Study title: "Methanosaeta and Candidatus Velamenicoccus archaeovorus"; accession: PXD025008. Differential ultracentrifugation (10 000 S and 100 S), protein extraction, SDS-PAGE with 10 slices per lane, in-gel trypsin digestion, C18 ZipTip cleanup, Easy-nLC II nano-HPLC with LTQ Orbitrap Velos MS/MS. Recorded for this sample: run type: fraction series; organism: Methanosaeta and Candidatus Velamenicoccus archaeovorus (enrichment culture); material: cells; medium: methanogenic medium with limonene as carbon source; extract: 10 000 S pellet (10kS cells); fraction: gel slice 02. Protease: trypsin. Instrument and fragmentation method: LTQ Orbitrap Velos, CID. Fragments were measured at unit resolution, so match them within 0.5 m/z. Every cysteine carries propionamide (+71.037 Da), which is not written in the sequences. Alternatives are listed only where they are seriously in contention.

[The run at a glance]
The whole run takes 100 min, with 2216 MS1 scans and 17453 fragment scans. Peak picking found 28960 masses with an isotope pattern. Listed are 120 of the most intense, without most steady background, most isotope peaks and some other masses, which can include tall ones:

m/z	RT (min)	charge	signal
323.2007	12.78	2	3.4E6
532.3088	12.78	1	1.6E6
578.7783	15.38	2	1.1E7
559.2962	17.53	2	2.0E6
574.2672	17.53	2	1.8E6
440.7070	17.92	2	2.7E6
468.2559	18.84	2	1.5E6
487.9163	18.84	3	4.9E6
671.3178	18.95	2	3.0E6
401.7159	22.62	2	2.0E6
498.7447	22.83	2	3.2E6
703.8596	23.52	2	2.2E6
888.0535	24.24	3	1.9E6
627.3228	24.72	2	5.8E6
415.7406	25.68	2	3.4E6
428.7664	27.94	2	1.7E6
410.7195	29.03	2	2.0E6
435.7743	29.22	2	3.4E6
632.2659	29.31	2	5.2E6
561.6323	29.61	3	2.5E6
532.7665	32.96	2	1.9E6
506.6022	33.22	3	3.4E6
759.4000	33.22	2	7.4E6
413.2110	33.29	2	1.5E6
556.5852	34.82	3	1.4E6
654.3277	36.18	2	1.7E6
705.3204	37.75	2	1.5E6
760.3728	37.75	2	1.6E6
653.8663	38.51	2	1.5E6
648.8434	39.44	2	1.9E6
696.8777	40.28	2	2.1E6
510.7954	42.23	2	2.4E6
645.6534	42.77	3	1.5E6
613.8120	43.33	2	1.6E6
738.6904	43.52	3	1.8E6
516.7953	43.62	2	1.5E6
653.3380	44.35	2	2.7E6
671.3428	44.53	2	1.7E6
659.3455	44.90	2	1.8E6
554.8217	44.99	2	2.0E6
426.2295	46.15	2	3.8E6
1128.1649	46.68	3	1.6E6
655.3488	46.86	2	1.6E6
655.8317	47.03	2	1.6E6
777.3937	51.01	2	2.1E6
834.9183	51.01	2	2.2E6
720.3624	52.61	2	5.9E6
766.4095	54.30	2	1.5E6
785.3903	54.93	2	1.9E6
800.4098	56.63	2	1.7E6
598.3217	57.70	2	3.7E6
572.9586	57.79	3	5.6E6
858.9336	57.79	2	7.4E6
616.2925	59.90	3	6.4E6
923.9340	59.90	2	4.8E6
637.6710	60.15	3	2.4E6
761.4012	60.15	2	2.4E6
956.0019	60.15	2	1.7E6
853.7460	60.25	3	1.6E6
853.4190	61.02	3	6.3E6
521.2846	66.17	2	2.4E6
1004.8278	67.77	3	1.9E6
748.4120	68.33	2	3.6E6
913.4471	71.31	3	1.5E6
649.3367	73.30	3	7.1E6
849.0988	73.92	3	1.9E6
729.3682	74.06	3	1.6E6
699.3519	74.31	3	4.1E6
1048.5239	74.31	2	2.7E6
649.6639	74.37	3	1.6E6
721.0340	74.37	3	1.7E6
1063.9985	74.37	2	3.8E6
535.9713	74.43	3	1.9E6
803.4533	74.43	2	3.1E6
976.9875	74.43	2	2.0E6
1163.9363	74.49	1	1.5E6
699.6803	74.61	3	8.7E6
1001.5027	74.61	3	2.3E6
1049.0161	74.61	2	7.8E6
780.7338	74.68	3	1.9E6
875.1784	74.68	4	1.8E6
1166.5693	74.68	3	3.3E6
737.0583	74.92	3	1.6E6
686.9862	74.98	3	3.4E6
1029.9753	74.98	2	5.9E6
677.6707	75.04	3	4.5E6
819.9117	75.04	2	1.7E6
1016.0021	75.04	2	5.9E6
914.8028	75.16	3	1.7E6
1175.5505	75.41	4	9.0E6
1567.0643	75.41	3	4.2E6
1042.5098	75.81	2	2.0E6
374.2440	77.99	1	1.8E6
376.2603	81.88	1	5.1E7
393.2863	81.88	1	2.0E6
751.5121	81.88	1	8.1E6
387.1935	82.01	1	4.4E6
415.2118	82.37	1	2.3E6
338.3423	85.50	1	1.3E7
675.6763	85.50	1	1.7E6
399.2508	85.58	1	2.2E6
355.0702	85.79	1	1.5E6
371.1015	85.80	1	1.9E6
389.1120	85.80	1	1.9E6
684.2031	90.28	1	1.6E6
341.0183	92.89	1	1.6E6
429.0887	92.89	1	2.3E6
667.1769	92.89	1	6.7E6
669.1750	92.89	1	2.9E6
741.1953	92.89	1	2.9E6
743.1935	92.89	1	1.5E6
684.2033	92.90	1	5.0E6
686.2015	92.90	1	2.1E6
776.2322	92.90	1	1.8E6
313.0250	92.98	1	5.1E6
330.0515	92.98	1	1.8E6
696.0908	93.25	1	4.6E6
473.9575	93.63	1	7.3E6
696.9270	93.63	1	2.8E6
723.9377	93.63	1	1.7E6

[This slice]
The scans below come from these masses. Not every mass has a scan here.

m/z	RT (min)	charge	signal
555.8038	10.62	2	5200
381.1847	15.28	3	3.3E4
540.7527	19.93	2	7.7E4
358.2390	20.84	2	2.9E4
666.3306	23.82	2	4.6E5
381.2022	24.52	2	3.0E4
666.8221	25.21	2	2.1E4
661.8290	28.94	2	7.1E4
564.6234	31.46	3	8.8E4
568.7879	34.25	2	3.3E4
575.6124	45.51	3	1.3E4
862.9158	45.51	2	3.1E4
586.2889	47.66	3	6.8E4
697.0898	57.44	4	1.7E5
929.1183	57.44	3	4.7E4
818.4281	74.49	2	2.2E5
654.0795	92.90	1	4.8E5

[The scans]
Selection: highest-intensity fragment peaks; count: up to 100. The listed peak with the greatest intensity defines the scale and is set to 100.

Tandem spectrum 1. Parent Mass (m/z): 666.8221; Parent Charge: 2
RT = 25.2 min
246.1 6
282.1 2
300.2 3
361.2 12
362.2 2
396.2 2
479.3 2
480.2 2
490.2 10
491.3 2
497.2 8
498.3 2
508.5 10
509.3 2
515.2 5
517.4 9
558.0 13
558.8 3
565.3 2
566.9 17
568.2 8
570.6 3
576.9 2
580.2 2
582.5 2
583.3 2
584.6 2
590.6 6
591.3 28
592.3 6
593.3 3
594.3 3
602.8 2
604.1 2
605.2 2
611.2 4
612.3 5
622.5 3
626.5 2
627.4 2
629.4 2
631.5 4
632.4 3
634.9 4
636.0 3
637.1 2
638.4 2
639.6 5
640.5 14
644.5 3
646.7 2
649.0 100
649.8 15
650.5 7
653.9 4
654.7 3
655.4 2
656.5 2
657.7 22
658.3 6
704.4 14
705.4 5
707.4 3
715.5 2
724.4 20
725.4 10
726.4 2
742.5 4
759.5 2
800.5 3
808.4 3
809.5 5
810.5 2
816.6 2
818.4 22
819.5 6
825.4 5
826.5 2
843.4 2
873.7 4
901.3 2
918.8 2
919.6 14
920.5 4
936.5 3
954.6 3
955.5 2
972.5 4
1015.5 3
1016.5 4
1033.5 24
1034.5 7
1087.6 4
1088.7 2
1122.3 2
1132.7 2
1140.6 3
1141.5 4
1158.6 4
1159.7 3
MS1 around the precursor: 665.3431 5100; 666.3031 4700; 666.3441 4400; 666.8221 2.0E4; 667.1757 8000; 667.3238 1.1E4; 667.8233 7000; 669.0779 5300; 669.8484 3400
Peptide: EAVNTNLTEN(deam)AR - 0.99
Fragment ions: {"y2": 246.1, "b3-H2O": 282.1, "b3": 300.2, "y3": 361.2, "y3 M+1": 362.2, "b4-H2O": 396.2, "y4": 490.2, "y4 M+1": 491.3, "b5-H2O": 497.2, "y9-H2O^2+": 508.5, "b5": 515.2, "y9^2+": 517.4, "y10-H2O^2+": 558.0, "y10^2+": 566.9, "y5": 591.3, "y5 M+1": 592.3, "b6-NH3": 612.3, "b6": 629.4, "precursor-H2O^2+": 657.7, "y6": 704.4, "y6 M+1": 705.4, "b7-H2O": 724.4, "b7": 742.5, "y7-H2O": 800.5, "y7": 818.4, "y7 M+1": 819.5, "b8-H2O": 825.4, "b8": 843.4, "y8": 919.6, "y8 M+1": 920.5, "b9": 972.5, "y9-H2O": 1015.5, "y9-NH3": 1016.5, "y9": 1033.5, "y9 M+1": 1034.5, "b10": 1087.6, "b10 M+1": 1088.7, "b11-H2O": 1140.6, "b11-NH3": 1141.5, "b11": 1158.6, "b11 M+1": 1159.7}

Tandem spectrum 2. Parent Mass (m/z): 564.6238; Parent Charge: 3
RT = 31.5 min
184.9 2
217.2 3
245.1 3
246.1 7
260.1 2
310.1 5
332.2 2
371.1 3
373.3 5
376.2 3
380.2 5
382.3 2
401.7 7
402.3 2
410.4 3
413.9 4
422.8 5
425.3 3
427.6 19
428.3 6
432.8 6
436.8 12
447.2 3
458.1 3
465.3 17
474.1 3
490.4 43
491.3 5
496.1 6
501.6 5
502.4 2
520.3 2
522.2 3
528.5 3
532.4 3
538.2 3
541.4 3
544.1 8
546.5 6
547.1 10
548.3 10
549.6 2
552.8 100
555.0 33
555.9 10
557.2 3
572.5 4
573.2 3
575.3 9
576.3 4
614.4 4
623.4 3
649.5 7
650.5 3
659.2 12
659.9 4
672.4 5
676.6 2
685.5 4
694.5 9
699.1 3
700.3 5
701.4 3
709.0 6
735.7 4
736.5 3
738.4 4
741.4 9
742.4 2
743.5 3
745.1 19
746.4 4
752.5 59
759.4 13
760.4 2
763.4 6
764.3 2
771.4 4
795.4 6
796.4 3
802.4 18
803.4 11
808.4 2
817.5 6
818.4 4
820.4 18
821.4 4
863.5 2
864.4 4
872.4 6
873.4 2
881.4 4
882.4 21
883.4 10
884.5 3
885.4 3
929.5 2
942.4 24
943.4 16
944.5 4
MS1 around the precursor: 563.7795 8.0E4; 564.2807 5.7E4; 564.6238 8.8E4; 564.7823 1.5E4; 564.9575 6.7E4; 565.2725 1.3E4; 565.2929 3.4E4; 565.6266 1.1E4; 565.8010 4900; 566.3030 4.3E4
Peptide: RTDALDSLGNTTAATGK - 0.99
Fragment ions: {"y4": 376.2, "b8^2+": 436.8, "b9^2+": 465.3, "b5": 557.2, "b13^2+": 659.2, "b6": 672.4, "b14^2+": 694.5, "b7-H2O": 741.4, "b15^2+": 745.1, "b7": 759.4, "b7 M+1": 760.4, "y8": 763.4, "y8 M+1": 764.3, "y9-H2O": 802.4, "y9-H2O M+1": 803.4, "y9": 820.4, "y9 M+1": 821.4, "b8": 872.4, "b8 M+1": 873.4, "b9": 929.5}

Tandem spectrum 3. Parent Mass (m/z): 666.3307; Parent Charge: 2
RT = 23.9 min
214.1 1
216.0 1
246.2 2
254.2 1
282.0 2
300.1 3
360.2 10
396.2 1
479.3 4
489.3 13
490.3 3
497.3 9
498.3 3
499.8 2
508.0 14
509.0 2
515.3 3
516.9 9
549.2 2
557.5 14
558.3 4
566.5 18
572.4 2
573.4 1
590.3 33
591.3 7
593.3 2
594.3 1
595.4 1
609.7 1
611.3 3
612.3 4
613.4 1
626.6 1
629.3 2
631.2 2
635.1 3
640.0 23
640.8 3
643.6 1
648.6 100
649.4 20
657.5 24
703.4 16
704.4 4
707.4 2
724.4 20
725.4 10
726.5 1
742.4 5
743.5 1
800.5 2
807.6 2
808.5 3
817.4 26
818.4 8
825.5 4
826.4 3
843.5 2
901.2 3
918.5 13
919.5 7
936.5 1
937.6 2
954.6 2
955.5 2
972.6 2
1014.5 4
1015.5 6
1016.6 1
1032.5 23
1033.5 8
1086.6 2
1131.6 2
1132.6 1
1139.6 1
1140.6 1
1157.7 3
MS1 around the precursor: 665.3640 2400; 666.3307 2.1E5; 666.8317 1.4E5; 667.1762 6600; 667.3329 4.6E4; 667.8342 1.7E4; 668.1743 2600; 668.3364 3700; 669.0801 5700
Against scan 1, the neutral mass is about 0.98 Da lighter. Shared peaks include scan 1's b3, b5, b6, b7, b8, y9^2+ and y10^2+.
Peptide: EAVNTNLTENAR - 0.99
Fragment ions: {"b3": 300.1, "y3": 360.2, "y4": 489.3, "y4 M+1": 490.3, "b5-H2O": 497.3, "y9-H2O^2+": 508.0, "b5": 515.3, "y9^2+": 516.9, "y10-H2O^2+": 557.5, "y10^2+": 566.5, "y5": 590.3, "y5 M+1": 591.3, "b6-H2O": 611.3, "b6-NH3": 612.3, "b6-NH3 M+1": 613.4, "b6": 629.3, "precursor-H2O^2+": 657.5, "y6": 703.4, "y6 M+1": 704.4, "b7-H2O": 724.4, "b7": 742.4, "b7 M+1": 743.5, "y7-NH3": 800.5, "y7": 817.4, "y7 M+1": 818.4, "b8-H2O": 825.5, "b8": 843.5, "y8": 918.5, "y8 M+1": 919.5, "b9-NH3": 955.5, "y9-H2O": 1014.5, "y9-NH3": 1015.5, "y9-NH3 M+1": 1016.6, "y9": 1032.5, "y9 M+1": 1033.5, "y10": 1131.6, "y10 M+1": 1132.6, "b11": 1157.7}

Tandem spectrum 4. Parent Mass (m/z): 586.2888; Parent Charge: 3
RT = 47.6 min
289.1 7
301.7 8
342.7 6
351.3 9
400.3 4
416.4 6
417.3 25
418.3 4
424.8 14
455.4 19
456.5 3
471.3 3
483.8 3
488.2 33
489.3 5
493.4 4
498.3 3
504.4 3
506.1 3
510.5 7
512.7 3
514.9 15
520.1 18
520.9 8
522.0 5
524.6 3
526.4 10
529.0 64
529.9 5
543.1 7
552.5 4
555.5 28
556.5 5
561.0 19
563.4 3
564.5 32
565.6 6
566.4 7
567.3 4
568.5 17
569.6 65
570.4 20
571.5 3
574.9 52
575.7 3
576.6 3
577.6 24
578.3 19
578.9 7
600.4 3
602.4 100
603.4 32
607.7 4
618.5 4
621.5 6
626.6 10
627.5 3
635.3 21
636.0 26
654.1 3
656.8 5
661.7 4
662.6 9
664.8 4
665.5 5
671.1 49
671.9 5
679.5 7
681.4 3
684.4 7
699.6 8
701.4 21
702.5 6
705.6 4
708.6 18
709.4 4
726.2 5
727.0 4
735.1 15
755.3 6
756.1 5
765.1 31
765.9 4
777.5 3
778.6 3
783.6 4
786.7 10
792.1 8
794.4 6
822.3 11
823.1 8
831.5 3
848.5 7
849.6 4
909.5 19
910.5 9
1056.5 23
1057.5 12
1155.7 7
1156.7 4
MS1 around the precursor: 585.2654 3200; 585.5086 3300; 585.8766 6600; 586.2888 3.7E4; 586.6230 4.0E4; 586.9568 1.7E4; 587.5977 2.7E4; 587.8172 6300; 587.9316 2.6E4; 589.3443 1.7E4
Peptide: ANLHMNLDFVNAQNR - 0.99
Fragment ions: {"y2": 289.1, "y6^2+": 351.3, "y3": 417.3, "y7^2+": 424.8, "b8^2+": 455.4, "y4": 488.2, "y4 M+1": 489.3, "b9^2+": 529.0, "b10^2+": 578.3, "y5": 602.4, "y5 M+1": 603.4, "b11^2+": 635.3, "b12^2+": 671.1, "b6": 681.4, "y6-NH3": 684.4, "y6": 701.4, "y6 M+1": 702.5, "b13^2+": 735.1, "y13^2+": 786.7, "b7": 794.4, "y7": 848.5, "y7 M+1": 849.6, "b8": 909.5, "b8 M+1": 910.5, "b9": 1056.5, "b9 M+1": 1057.5, "b10": 1155.7, "b10 M+1": 1156.7}

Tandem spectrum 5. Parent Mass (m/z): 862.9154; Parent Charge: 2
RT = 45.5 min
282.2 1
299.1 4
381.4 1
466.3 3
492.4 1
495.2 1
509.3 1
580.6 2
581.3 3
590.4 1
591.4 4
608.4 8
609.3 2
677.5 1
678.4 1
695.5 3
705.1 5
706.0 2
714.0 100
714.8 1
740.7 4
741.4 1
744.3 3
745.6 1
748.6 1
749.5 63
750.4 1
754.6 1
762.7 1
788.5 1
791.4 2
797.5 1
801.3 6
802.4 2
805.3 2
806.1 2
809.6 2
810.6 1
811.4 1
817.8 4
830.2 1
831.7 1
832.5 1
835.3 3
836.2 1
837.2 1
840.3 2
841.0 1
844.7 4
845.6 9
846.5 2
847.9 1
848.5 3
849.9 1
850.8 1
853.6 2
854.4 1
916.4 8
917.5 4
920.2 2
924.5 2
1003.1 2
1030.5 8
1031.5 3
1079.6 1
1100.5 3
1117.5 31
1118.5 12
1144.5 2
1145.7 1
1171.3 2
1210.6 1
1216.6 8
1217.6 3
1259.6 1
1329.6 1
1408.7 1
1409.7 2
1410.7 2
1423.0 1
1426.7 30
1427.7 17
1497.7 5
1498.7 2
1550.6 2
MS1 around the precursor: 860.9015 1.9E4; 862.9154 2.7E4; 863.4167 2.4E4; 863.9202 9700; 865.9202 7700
Peptide: NIAPLVSNN(deam)GYDYQR - 0.99
Fragment ions: {"b3": 299.1, "y3": 466.3, "y4": 581.3, "b6-NH3": 591.4, "b6": 608.4, "b6 M+1": 609.3, "b7": 695.5, "y12^2+": 714.0, "y5": 744.3, "y13^2+": 749.5, "y6": 801.3, "y6 M+1": 802.4, "b8": 809.6, "b8 M+1": 810.6, "y7": 916.4, "y7 M+1": 917.5, "y8": 1030.5, "y8 M+1": 1031.5, "y9-NH3": 1100.5, "y9": 1117.5, "y9 M+1": 1118.5, "b11": 1144.5, "b11 M+1": 1145.7, "y10": 1216.6, "y10 M+1": 1217.6, "y12-NH3": 1409.7, "y12-NH3 M+1": 1410.7, "y12": 1426.7, "y12 M+1": 1427.7, "y13": 1497.7, "y13 M+1": 1498.7}

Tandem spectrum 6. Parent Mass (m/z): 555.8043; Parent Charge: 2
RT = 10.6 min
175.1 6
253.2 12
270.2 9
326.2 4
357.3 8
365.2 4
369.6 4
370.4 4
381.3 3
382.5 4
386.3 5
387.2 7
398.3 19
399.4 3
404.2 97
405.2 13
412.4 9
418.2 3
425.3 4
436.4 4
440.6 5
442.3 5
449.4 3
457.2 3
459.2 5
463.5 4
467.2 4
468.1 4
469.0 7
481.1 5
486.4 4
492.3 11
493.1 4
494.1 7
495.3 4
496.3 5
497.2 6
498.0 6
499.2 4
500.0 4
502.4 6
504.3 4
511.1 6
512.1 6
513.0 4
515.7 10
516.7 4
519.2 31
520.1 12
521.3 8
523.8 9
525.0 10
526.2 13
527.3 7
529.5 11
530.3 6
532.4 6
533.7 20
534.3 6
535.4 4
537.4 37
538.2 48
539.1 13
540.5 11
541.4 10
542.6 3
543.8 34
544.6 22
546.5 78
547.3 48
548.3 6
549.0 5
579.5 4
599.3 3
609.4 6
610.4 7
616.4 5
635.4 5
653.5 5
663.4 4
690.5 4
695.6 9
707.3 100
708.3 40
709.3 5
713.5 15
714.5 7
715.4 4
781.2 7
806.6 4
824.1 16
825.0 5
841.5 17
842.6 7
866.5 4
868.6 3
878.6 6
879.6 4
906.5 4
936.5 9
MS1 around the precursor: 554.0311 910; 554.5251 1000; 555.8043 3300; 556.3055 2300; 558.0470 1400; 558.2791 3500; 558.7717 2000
Peptide: LRQPPN(deam)GTAR - 0.99
Fragment ions: {"y1": 175.1, "b2-NH3": 253.2, "b2": 270.2, "y7^2+": 357.3, "b3-NH3": 381.3, "y4-NH3": 387.2, "b3": 398.3, "b3 M+1": 399.4, "y4": 404.2, "y4 M+1": 405.2, "y5": 519.2, "y5 M+1": 520.1, "precursor-H2O^2+": 546.5, "b6": 707.3, "b6 M+1": 708.3, "y7": 713.5, "y7 M+1": 714.5, "y8": 841.5, "y8 M+1": 842.6, "b9": 936.5}

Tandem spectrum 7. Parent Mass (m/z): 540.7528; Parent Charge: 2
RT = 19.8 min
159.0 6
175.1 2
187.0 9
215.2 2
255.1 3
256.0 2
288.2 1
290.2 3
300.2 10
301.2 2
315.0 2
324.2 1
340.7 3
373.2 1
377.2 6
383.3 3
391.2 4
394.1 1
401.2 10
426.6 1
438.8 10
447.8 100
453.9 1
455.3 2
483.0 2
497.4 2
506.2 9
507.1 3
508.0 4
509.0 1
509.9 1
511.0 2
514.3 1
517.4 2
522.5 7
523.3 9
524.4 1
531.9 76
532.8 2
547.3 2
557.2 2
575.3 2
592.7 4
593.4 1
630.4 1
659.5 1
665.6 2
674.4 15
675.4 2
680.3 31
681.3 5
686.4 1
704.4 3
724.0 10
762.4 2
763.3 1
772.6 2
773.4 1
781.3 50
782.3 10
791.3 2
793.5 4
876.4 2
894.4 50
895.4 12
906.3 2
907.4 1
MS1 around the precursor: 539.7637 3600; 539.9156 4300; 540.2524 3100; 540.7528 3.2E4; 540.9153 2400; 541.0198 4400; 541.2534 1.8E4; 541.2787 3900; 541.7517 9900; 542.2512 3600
Peptide: SVLTCESDR - 0.99
Fragment ions: {"a2": 159.0, "b2": 187.0, "y2": 290.2, "b3": 300.2, "y5^2+": 340.7, "y3": 377.2, "b4-H2O": 383.3, "y6^2+": 391.2, "b4": 401.2, "y7-H2O^2+": 438.8, "y7^2+": 447.8, "y4": 506.2, "y4 M+1": 507.1, "precursor-H2O^2+": 531.9, "a5": 547.3, "y5": 680.3, "y5 M+1": 681.3, "b6": 704.4, "y6": 781.3, "y6 M+1": 782.3, "b7": 791.3, "y7": 894.4, "y7 M+1": 895.4, "b8": 906.3, "b8 M+1": 907.4}

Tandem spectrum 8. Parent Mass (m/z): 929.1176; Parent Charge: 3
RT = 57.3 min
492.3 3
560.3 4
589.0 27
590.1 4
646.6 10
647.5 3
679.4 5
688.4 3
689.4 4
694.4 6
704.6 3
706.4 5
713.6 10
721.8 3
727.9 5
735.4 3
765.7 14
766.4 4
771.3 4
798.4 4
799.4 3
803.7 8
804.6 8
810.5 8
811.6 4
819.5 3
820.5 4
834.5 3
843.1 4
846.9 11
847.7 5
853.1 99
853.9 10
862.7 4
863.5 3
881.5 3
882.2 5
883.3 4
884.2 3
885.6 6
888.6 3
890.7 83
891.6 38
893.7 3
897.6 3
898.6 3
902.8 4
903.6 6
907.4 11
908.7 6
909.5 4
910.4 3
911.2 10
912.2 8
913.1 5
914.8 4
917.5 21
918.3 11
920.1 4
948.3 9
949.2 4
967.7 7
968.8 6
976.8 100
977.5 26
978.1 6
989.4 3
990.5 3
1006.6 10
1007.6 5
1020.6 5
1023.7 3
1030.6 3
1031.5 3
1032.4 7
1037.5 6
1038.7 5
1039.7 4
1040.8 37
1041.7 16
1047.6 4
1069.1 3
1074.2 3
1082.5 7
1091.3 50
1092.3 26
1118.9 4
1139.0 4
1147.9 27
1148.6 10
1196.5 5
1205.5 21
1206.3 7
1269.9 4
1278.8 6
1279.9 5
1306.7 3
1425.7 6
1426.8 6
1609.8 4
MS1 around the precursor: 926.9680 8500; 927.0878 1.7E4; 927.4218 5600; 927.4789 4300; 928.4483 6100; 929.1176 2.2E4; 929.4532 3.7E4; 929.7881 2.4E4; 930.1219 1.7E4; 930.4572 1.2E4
Peptide: NDFDLTKGDGTSNEDRISVFNSVVR - 0.99
Fragment ions: {"b4": 492.3, "y10^2+": 589.0, "y11^2+": 646.6, "b6": 706.4, "y21^3+": 765.7, "y7": 820.5, "b7": 834.5, "y23^3+": 853.1, "y16^2+": 890.7, "y8": 907.4, "y17^2+": 948.3, "y18^2+": 976.8, "b9": 1006.6, "b9 M+1": 1007.6, "y9": 1020.6, "y19^2+": 1040.8, "y20^2+": 1091.3, "y21^2+": 1147.9, "y22^2+": 1205.5, "y23^2+": 1278.8, "b15": 1609.8}

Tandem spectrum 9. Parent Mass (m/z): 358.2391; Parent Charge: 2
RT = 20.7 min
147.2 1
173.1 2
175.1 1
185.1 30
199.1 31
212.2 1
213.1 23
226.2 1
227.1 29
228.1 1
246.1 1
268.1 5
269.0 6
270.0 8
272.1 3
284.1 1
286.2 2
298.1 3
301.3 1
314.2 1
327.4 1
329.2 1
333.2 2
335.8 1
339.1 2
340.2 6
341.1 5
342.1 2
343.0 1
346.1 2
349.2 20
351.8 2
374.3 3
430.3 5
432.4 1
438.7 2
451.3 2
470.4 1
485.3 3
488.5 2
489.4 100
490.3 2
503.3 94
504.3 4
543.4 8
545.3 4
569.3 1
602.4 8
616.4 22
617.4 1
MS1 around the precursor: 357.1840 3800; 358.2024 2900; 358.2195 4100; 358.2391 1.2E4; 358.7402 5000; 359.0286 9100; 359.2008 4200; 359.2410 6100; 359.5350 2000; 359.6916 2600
Peptide: IIGVVSK - 0.90
Fragment ions: {"a2": 199.1, "b2": 227.1, "y3": 333.2, "precursor-H2O^2+": 349.2, "y5": 489.4, "y5 M+1": 490.3, "y6": 602.4}

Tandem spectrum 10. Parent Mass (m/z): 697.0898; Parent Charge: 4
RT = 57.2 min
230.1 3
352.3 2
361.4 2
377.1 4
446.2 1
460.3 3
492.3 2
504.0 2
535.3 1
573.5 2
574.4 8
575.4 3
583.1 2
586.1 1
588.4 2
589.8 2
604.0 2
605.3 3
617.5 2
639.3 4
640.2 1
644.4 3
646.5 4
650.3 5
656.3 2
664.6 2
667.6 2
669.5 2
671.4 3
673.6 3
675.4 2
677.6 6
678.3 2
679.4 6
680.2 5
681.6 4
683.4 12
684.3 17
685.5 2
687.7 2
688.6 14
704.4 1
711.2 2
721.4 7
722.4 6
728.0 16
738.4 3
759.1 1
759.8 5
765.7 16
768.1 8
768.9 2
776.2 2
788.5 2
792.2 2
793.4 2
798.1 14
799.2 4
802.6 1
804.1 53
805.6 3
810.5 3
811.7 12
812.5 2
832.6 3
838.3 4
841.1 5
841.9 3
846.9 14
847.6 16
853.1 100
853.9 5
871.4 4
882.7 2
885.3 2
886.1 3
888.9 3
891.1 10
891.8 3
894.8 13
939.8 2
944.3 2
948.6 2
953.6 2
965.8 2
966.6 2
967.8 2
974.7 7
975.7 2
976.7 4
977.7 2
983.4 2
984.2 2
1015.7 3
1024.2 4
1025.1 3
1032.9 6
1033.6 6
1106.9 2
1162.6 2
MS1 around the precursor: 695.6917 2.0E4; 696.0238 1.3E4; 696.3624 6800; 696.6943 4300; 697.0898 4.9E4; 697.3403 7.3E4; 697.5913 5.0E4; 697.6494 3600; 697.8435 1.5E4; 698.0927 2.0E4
Peptide: NDFDLTKGDGTSNEDRISVFNSVVR - 0.99
Fragment ions: {"b2": 230.1, "b3": 377.1, "y4": 460.3, "y5": 574.4, "y5 M+1": 575.4, "b5": 605.3, "b13^2+": 683.4, "y6": 721.4, "y20^3+": 728.0, "y21^3+": 765.7, "y13^2+": 768.1, "y22-H2O^3+ or y22-NH3^3+": 798.1, "y22^3+": 804.1, "y14^2+": 811.7, "y23-H2O^3+": 846.9, "y23^3+ or y15-H2O^2+": 853.1, "y18^2+": 976.7}

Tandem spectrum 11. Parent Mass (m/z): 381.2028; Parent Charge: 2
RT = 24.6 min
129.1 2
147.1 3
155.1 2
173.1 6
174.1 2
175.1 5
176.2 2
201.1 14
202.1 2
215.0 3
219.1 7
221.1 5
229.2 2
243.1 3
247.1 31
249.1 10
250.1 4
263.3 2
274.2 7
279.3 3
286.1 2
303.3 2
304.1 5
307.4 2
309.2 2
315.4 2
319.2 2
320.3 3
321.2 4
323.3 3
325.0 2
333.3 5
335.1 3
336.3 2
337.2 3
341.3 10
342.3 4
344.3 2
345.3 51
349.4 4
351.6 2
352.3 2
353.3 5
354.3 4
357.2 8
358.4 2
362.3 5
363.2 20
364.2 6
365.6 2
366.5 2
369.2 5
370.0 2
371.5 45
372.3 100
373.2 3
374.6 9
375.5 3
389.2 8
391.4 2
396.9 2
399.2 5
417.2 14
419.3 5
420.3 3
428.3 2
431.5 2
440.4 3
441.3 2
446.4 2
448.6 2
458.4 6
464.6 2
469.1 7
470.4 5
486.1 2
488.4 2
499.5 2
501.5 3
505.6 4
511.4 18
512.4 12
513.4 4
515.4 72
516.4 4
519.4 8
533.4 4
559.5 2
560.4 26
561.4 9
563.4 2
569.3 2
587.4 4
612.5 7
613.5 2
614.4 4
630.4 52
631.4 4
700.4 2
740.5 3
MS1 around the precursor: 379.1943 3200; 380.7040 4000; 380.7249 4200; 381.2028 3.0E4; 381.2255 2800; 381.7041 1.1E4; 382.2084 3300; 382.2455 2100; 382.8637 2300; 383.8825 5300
Peptide: MDGLAVR - 0.99
Fragment ions: {"y1": 175.1, "b2": 247.1, "y2": 274.2, "b3": 304.1, "y3": 345.3, "precursor-H2O^2+": 372.3, "a4": 389.2, "b4-H2O": 399.2, "b4": 417.2, "y4": 458.4, "y5": 515.4, "y5 M+1": 516.4, "b6-H2O": 569.3, "b6": 587.4, "y6": 630.4, "y6 M+1": 631.4}

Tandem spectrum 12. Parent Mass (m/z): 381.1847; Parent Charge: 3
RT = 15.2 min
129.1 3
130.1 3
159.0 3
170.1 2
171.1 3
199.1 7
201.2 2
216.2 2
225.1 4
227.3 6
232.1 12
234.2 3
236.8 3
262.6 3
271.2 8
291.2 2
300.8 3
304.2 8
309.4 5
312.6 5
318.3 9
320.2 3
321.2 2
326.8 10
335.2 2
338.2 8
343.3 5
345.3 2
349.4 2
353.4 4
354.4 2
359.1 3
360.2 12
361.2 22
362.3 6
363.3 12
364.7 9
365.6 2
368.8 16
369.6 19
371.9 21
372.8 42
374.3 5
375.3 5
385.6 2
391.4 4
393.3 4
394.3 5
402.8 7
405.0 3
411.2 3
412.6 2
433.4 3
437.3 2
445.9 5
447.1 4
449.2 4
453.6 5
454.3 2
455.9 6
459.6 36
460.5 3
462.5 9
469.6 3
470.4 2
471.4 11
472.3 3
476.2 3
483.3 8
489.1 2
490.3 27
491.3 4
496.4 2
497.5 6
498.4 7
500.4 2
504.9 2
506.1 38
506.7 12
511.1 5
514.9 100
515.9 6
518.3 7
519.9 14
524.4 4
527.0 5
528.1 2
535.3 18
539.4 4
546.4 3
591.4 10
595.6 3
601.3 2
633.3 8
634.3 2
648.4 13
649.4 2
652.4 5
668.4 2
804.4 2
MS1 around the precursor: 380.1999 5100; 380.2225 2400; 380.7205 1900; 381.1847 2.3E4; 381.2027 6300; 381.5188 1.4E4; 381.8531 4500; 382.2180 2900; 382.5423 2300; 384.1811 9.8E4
Peptide: LSHWQEEGR - 0.99
Fragment ions: {"imm. W": 159.0, "b2": 201.2, "y2": 232.1, "b5^2+": 326.8, "b3": 338.2, "y3": 361.2, "y3 M+1": 362.3, "y7^2+": 471.4, "y4": 490.3, "y4 M+1": 491.3, "y8^2+": 514.9, "b4": 524.4, "b5": 652.4, "y6": 804.4}

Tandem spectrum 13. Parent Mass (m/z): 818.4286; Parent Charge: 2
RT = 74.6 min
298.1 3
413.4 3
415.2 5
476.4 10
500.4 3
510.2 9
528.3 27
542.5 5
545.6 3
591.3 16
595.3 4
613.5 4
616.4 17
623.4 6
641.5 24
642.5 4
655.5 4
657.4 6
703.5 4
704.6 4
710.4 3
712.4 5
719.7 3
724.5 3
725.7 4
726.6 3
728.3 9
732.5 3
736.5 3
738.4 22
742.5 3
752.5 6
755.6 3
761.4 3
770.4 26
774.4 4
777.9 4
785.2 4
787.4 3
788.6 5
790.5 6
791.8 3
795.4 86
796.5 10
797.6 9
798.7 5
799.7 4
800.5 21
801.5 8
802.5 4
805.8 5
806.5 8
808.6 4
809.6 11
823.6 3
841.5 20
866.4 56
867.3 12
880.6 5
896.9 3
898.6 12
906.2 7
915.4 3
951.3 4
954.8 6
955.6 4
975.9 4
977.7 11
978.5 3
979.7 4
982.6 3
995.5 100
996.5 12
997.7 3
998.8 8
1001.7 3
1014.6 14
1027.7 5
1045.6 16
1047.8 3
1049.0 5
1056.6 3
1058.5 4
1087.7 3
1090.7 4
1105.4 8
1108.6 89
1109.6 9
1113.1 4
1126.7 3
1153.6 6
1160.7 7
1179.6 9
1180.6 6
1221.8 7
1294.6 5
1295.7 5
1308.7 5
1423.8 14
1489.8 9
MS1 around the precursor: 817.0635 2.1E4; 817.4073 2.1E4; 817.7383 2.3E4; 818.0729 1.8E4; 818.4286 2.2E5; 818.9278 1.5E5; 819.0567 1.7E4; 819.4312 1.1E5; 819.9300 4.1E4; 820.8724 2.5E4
Peptide: VLDSLIEAGFDSLEK - 0.99
Fragment ions: {"b4": 415.2, "y4": 476.4, "a5": 500.4, "b5": 528.3, "y5": 591.3, "a6": 613.5, "b6-H2O": 623.4, "b6": 641.5, "b6 M+1": 642.5, "y13^2+": 712.4, "y6": 738.4, "a7": 742.5, "b7-H2O": 752.5, "b7": 770.4, "y7": 795.4, "y7 M+1": 796.5, "precursor-H2O^2+": 809.6, "b8-H2O": 823.6, "b8": 841.5, "y8": 866.4, "y8 M+1": 867.3, "b9-H2O": 880.6, "b9": 898.6, "y9": 995.5, "y9 M+1": 996.5, "b10-H2O": 1027.7, "b10": 1045.6, "y10": 1108.6, "y10 M+1": 1109.6, "b11": 1160.7, "y11": 1221.8, "y12": 1308.7, "y13": 1423.8, "b14": 1489.8}

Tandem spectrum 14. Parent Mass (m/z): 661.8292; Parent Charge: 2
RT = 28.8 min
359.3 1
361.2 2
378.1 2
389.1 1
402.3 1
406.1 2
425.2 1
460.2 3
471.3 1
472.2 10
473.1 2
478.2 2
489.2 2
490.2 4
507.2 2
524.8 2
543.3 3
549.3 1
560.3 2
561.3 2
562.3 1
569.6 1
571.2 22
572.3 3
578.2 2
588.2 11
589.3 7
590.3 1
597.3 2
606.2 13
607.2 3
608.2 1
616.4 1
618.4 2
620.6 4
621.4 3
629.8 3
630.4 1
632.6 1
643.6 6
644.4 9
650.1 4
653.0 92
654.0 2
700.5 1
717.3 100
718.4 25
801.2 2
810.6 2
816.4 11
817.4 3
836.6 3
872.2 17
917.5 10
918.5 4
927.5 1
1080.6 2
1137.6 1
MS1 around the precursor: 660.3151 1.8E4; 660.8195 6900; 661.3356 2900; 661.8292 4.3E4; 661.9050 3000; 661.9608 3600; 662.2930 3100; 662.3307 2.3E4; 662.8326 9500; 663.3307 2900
Peptide: QGGYTVPAM(ox)NLR - 0.99
Fragment ions: {"b5-H2O": 489.2, "b5-NH3": 490.2, "b5": 507.2, "y10-H2O^2+": 560.3, "b6-H2O": 588.2, "b6": 606.2, "b6 M+1": 607.2, "precursor-H2O^2+": 653.0, "y6": 717.3, "y6 M+1": 718.4, "y7": 816.4, "y7 M+1": 817.4, "y8": 917.5, "y8 M+1": 918.5}

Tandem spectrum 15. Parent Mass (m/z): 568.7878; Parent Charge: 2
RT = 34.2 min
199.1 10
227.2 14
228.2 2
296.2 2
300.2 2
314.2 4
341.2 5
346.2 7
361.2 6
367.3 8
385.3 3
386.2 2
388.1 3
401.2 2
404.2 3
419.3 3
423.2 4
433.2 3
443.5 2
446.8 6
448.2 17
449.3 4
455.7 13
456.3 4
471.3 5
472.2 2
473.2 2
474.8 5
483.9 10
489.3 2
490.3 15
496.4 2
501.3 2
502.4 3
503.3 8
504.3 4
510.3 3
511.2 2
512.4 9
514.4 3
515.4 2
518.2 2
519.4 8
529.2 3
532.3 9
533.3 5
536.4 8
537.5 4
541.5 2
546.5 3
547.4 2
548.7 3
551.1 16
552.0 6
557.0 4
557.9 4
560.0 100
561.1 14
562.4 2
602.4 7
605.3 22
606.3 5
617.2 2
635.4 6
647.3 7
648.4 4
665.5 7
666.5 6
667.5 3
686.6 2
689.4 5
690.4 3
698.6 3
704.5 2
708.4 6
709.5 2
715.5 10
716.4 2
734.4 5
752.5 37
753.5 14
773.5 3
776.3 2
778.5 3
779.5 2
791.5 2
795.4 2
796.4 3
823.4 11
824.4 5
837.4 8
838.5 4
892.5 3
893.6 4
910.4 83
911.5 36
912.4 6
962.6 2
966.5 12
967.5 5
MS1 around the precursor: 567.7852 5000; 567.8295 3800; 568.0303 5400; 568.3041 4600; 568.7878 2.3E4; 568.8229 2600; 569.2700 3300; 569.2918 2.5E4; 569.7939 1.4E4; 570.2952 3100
Peptide: ILSAFDGSGGGR - 0.99
Fragment ions: {"a2": 199.1, "b2": 227.2, "b3-H2O": 296.2, "b3": 314.2, "y4": 346.2, "b4-H2O": 367.3, "b4": 385.3, "y5": 433.2, "y10^2+": 455.7, "y6": 490.3, "y11-H2O^2+": 503.3, "y11^2+": 512.4, "b5-H2O": 514.4, "b5": 532.3, "precursor-H2O^2+": 560.0, "y7": 605.3, "y7 M+1": 606.3, "b6": 647.3, "y8-H2O": 734.4, "y8": 752.5, "y8 M+1": 753.5, "b8-H2O": 773.5, "y9": 823.4, "y9 M+1": 824.4, "y10-H2O": 892.5, "y10": 910.4, "y10 M+1": 911.5}

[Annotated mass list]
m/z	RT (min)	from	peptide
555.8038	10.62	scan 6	LRQPPN(deam)GTAR
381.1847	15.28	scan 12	LSHWQEEGR
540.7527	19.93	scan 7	SVLTCESDR
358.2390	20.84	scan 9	IIGVVSK
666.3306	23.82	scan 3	EAVNTNLTENAR
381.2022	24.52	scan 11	MDGLAVR
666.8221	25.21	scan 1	EAVNTNLTEN(deam)AR
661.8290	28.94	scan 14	QGGYTVPAM(ox)NLR
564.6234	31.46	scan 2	RTDALDSLGNTTAATGK
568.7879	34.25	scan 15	ILSAFDGSGGGR
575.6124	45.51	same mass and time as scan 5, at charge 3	NIAPLVSNN(deam)GYDYQR
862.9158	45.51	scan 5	NIAPLVSNN(deam)GYDYQR
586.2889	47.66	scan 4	ANLHMNLDFVNAQNR
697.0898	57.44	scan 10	NDFDLTKGDGTSNEDRISVFNSVVR
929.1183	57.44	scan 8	NDFDLTKGDGTSNEDRISVFNSVVR
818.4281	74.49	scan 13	VLDSLIEAGFDSLEK
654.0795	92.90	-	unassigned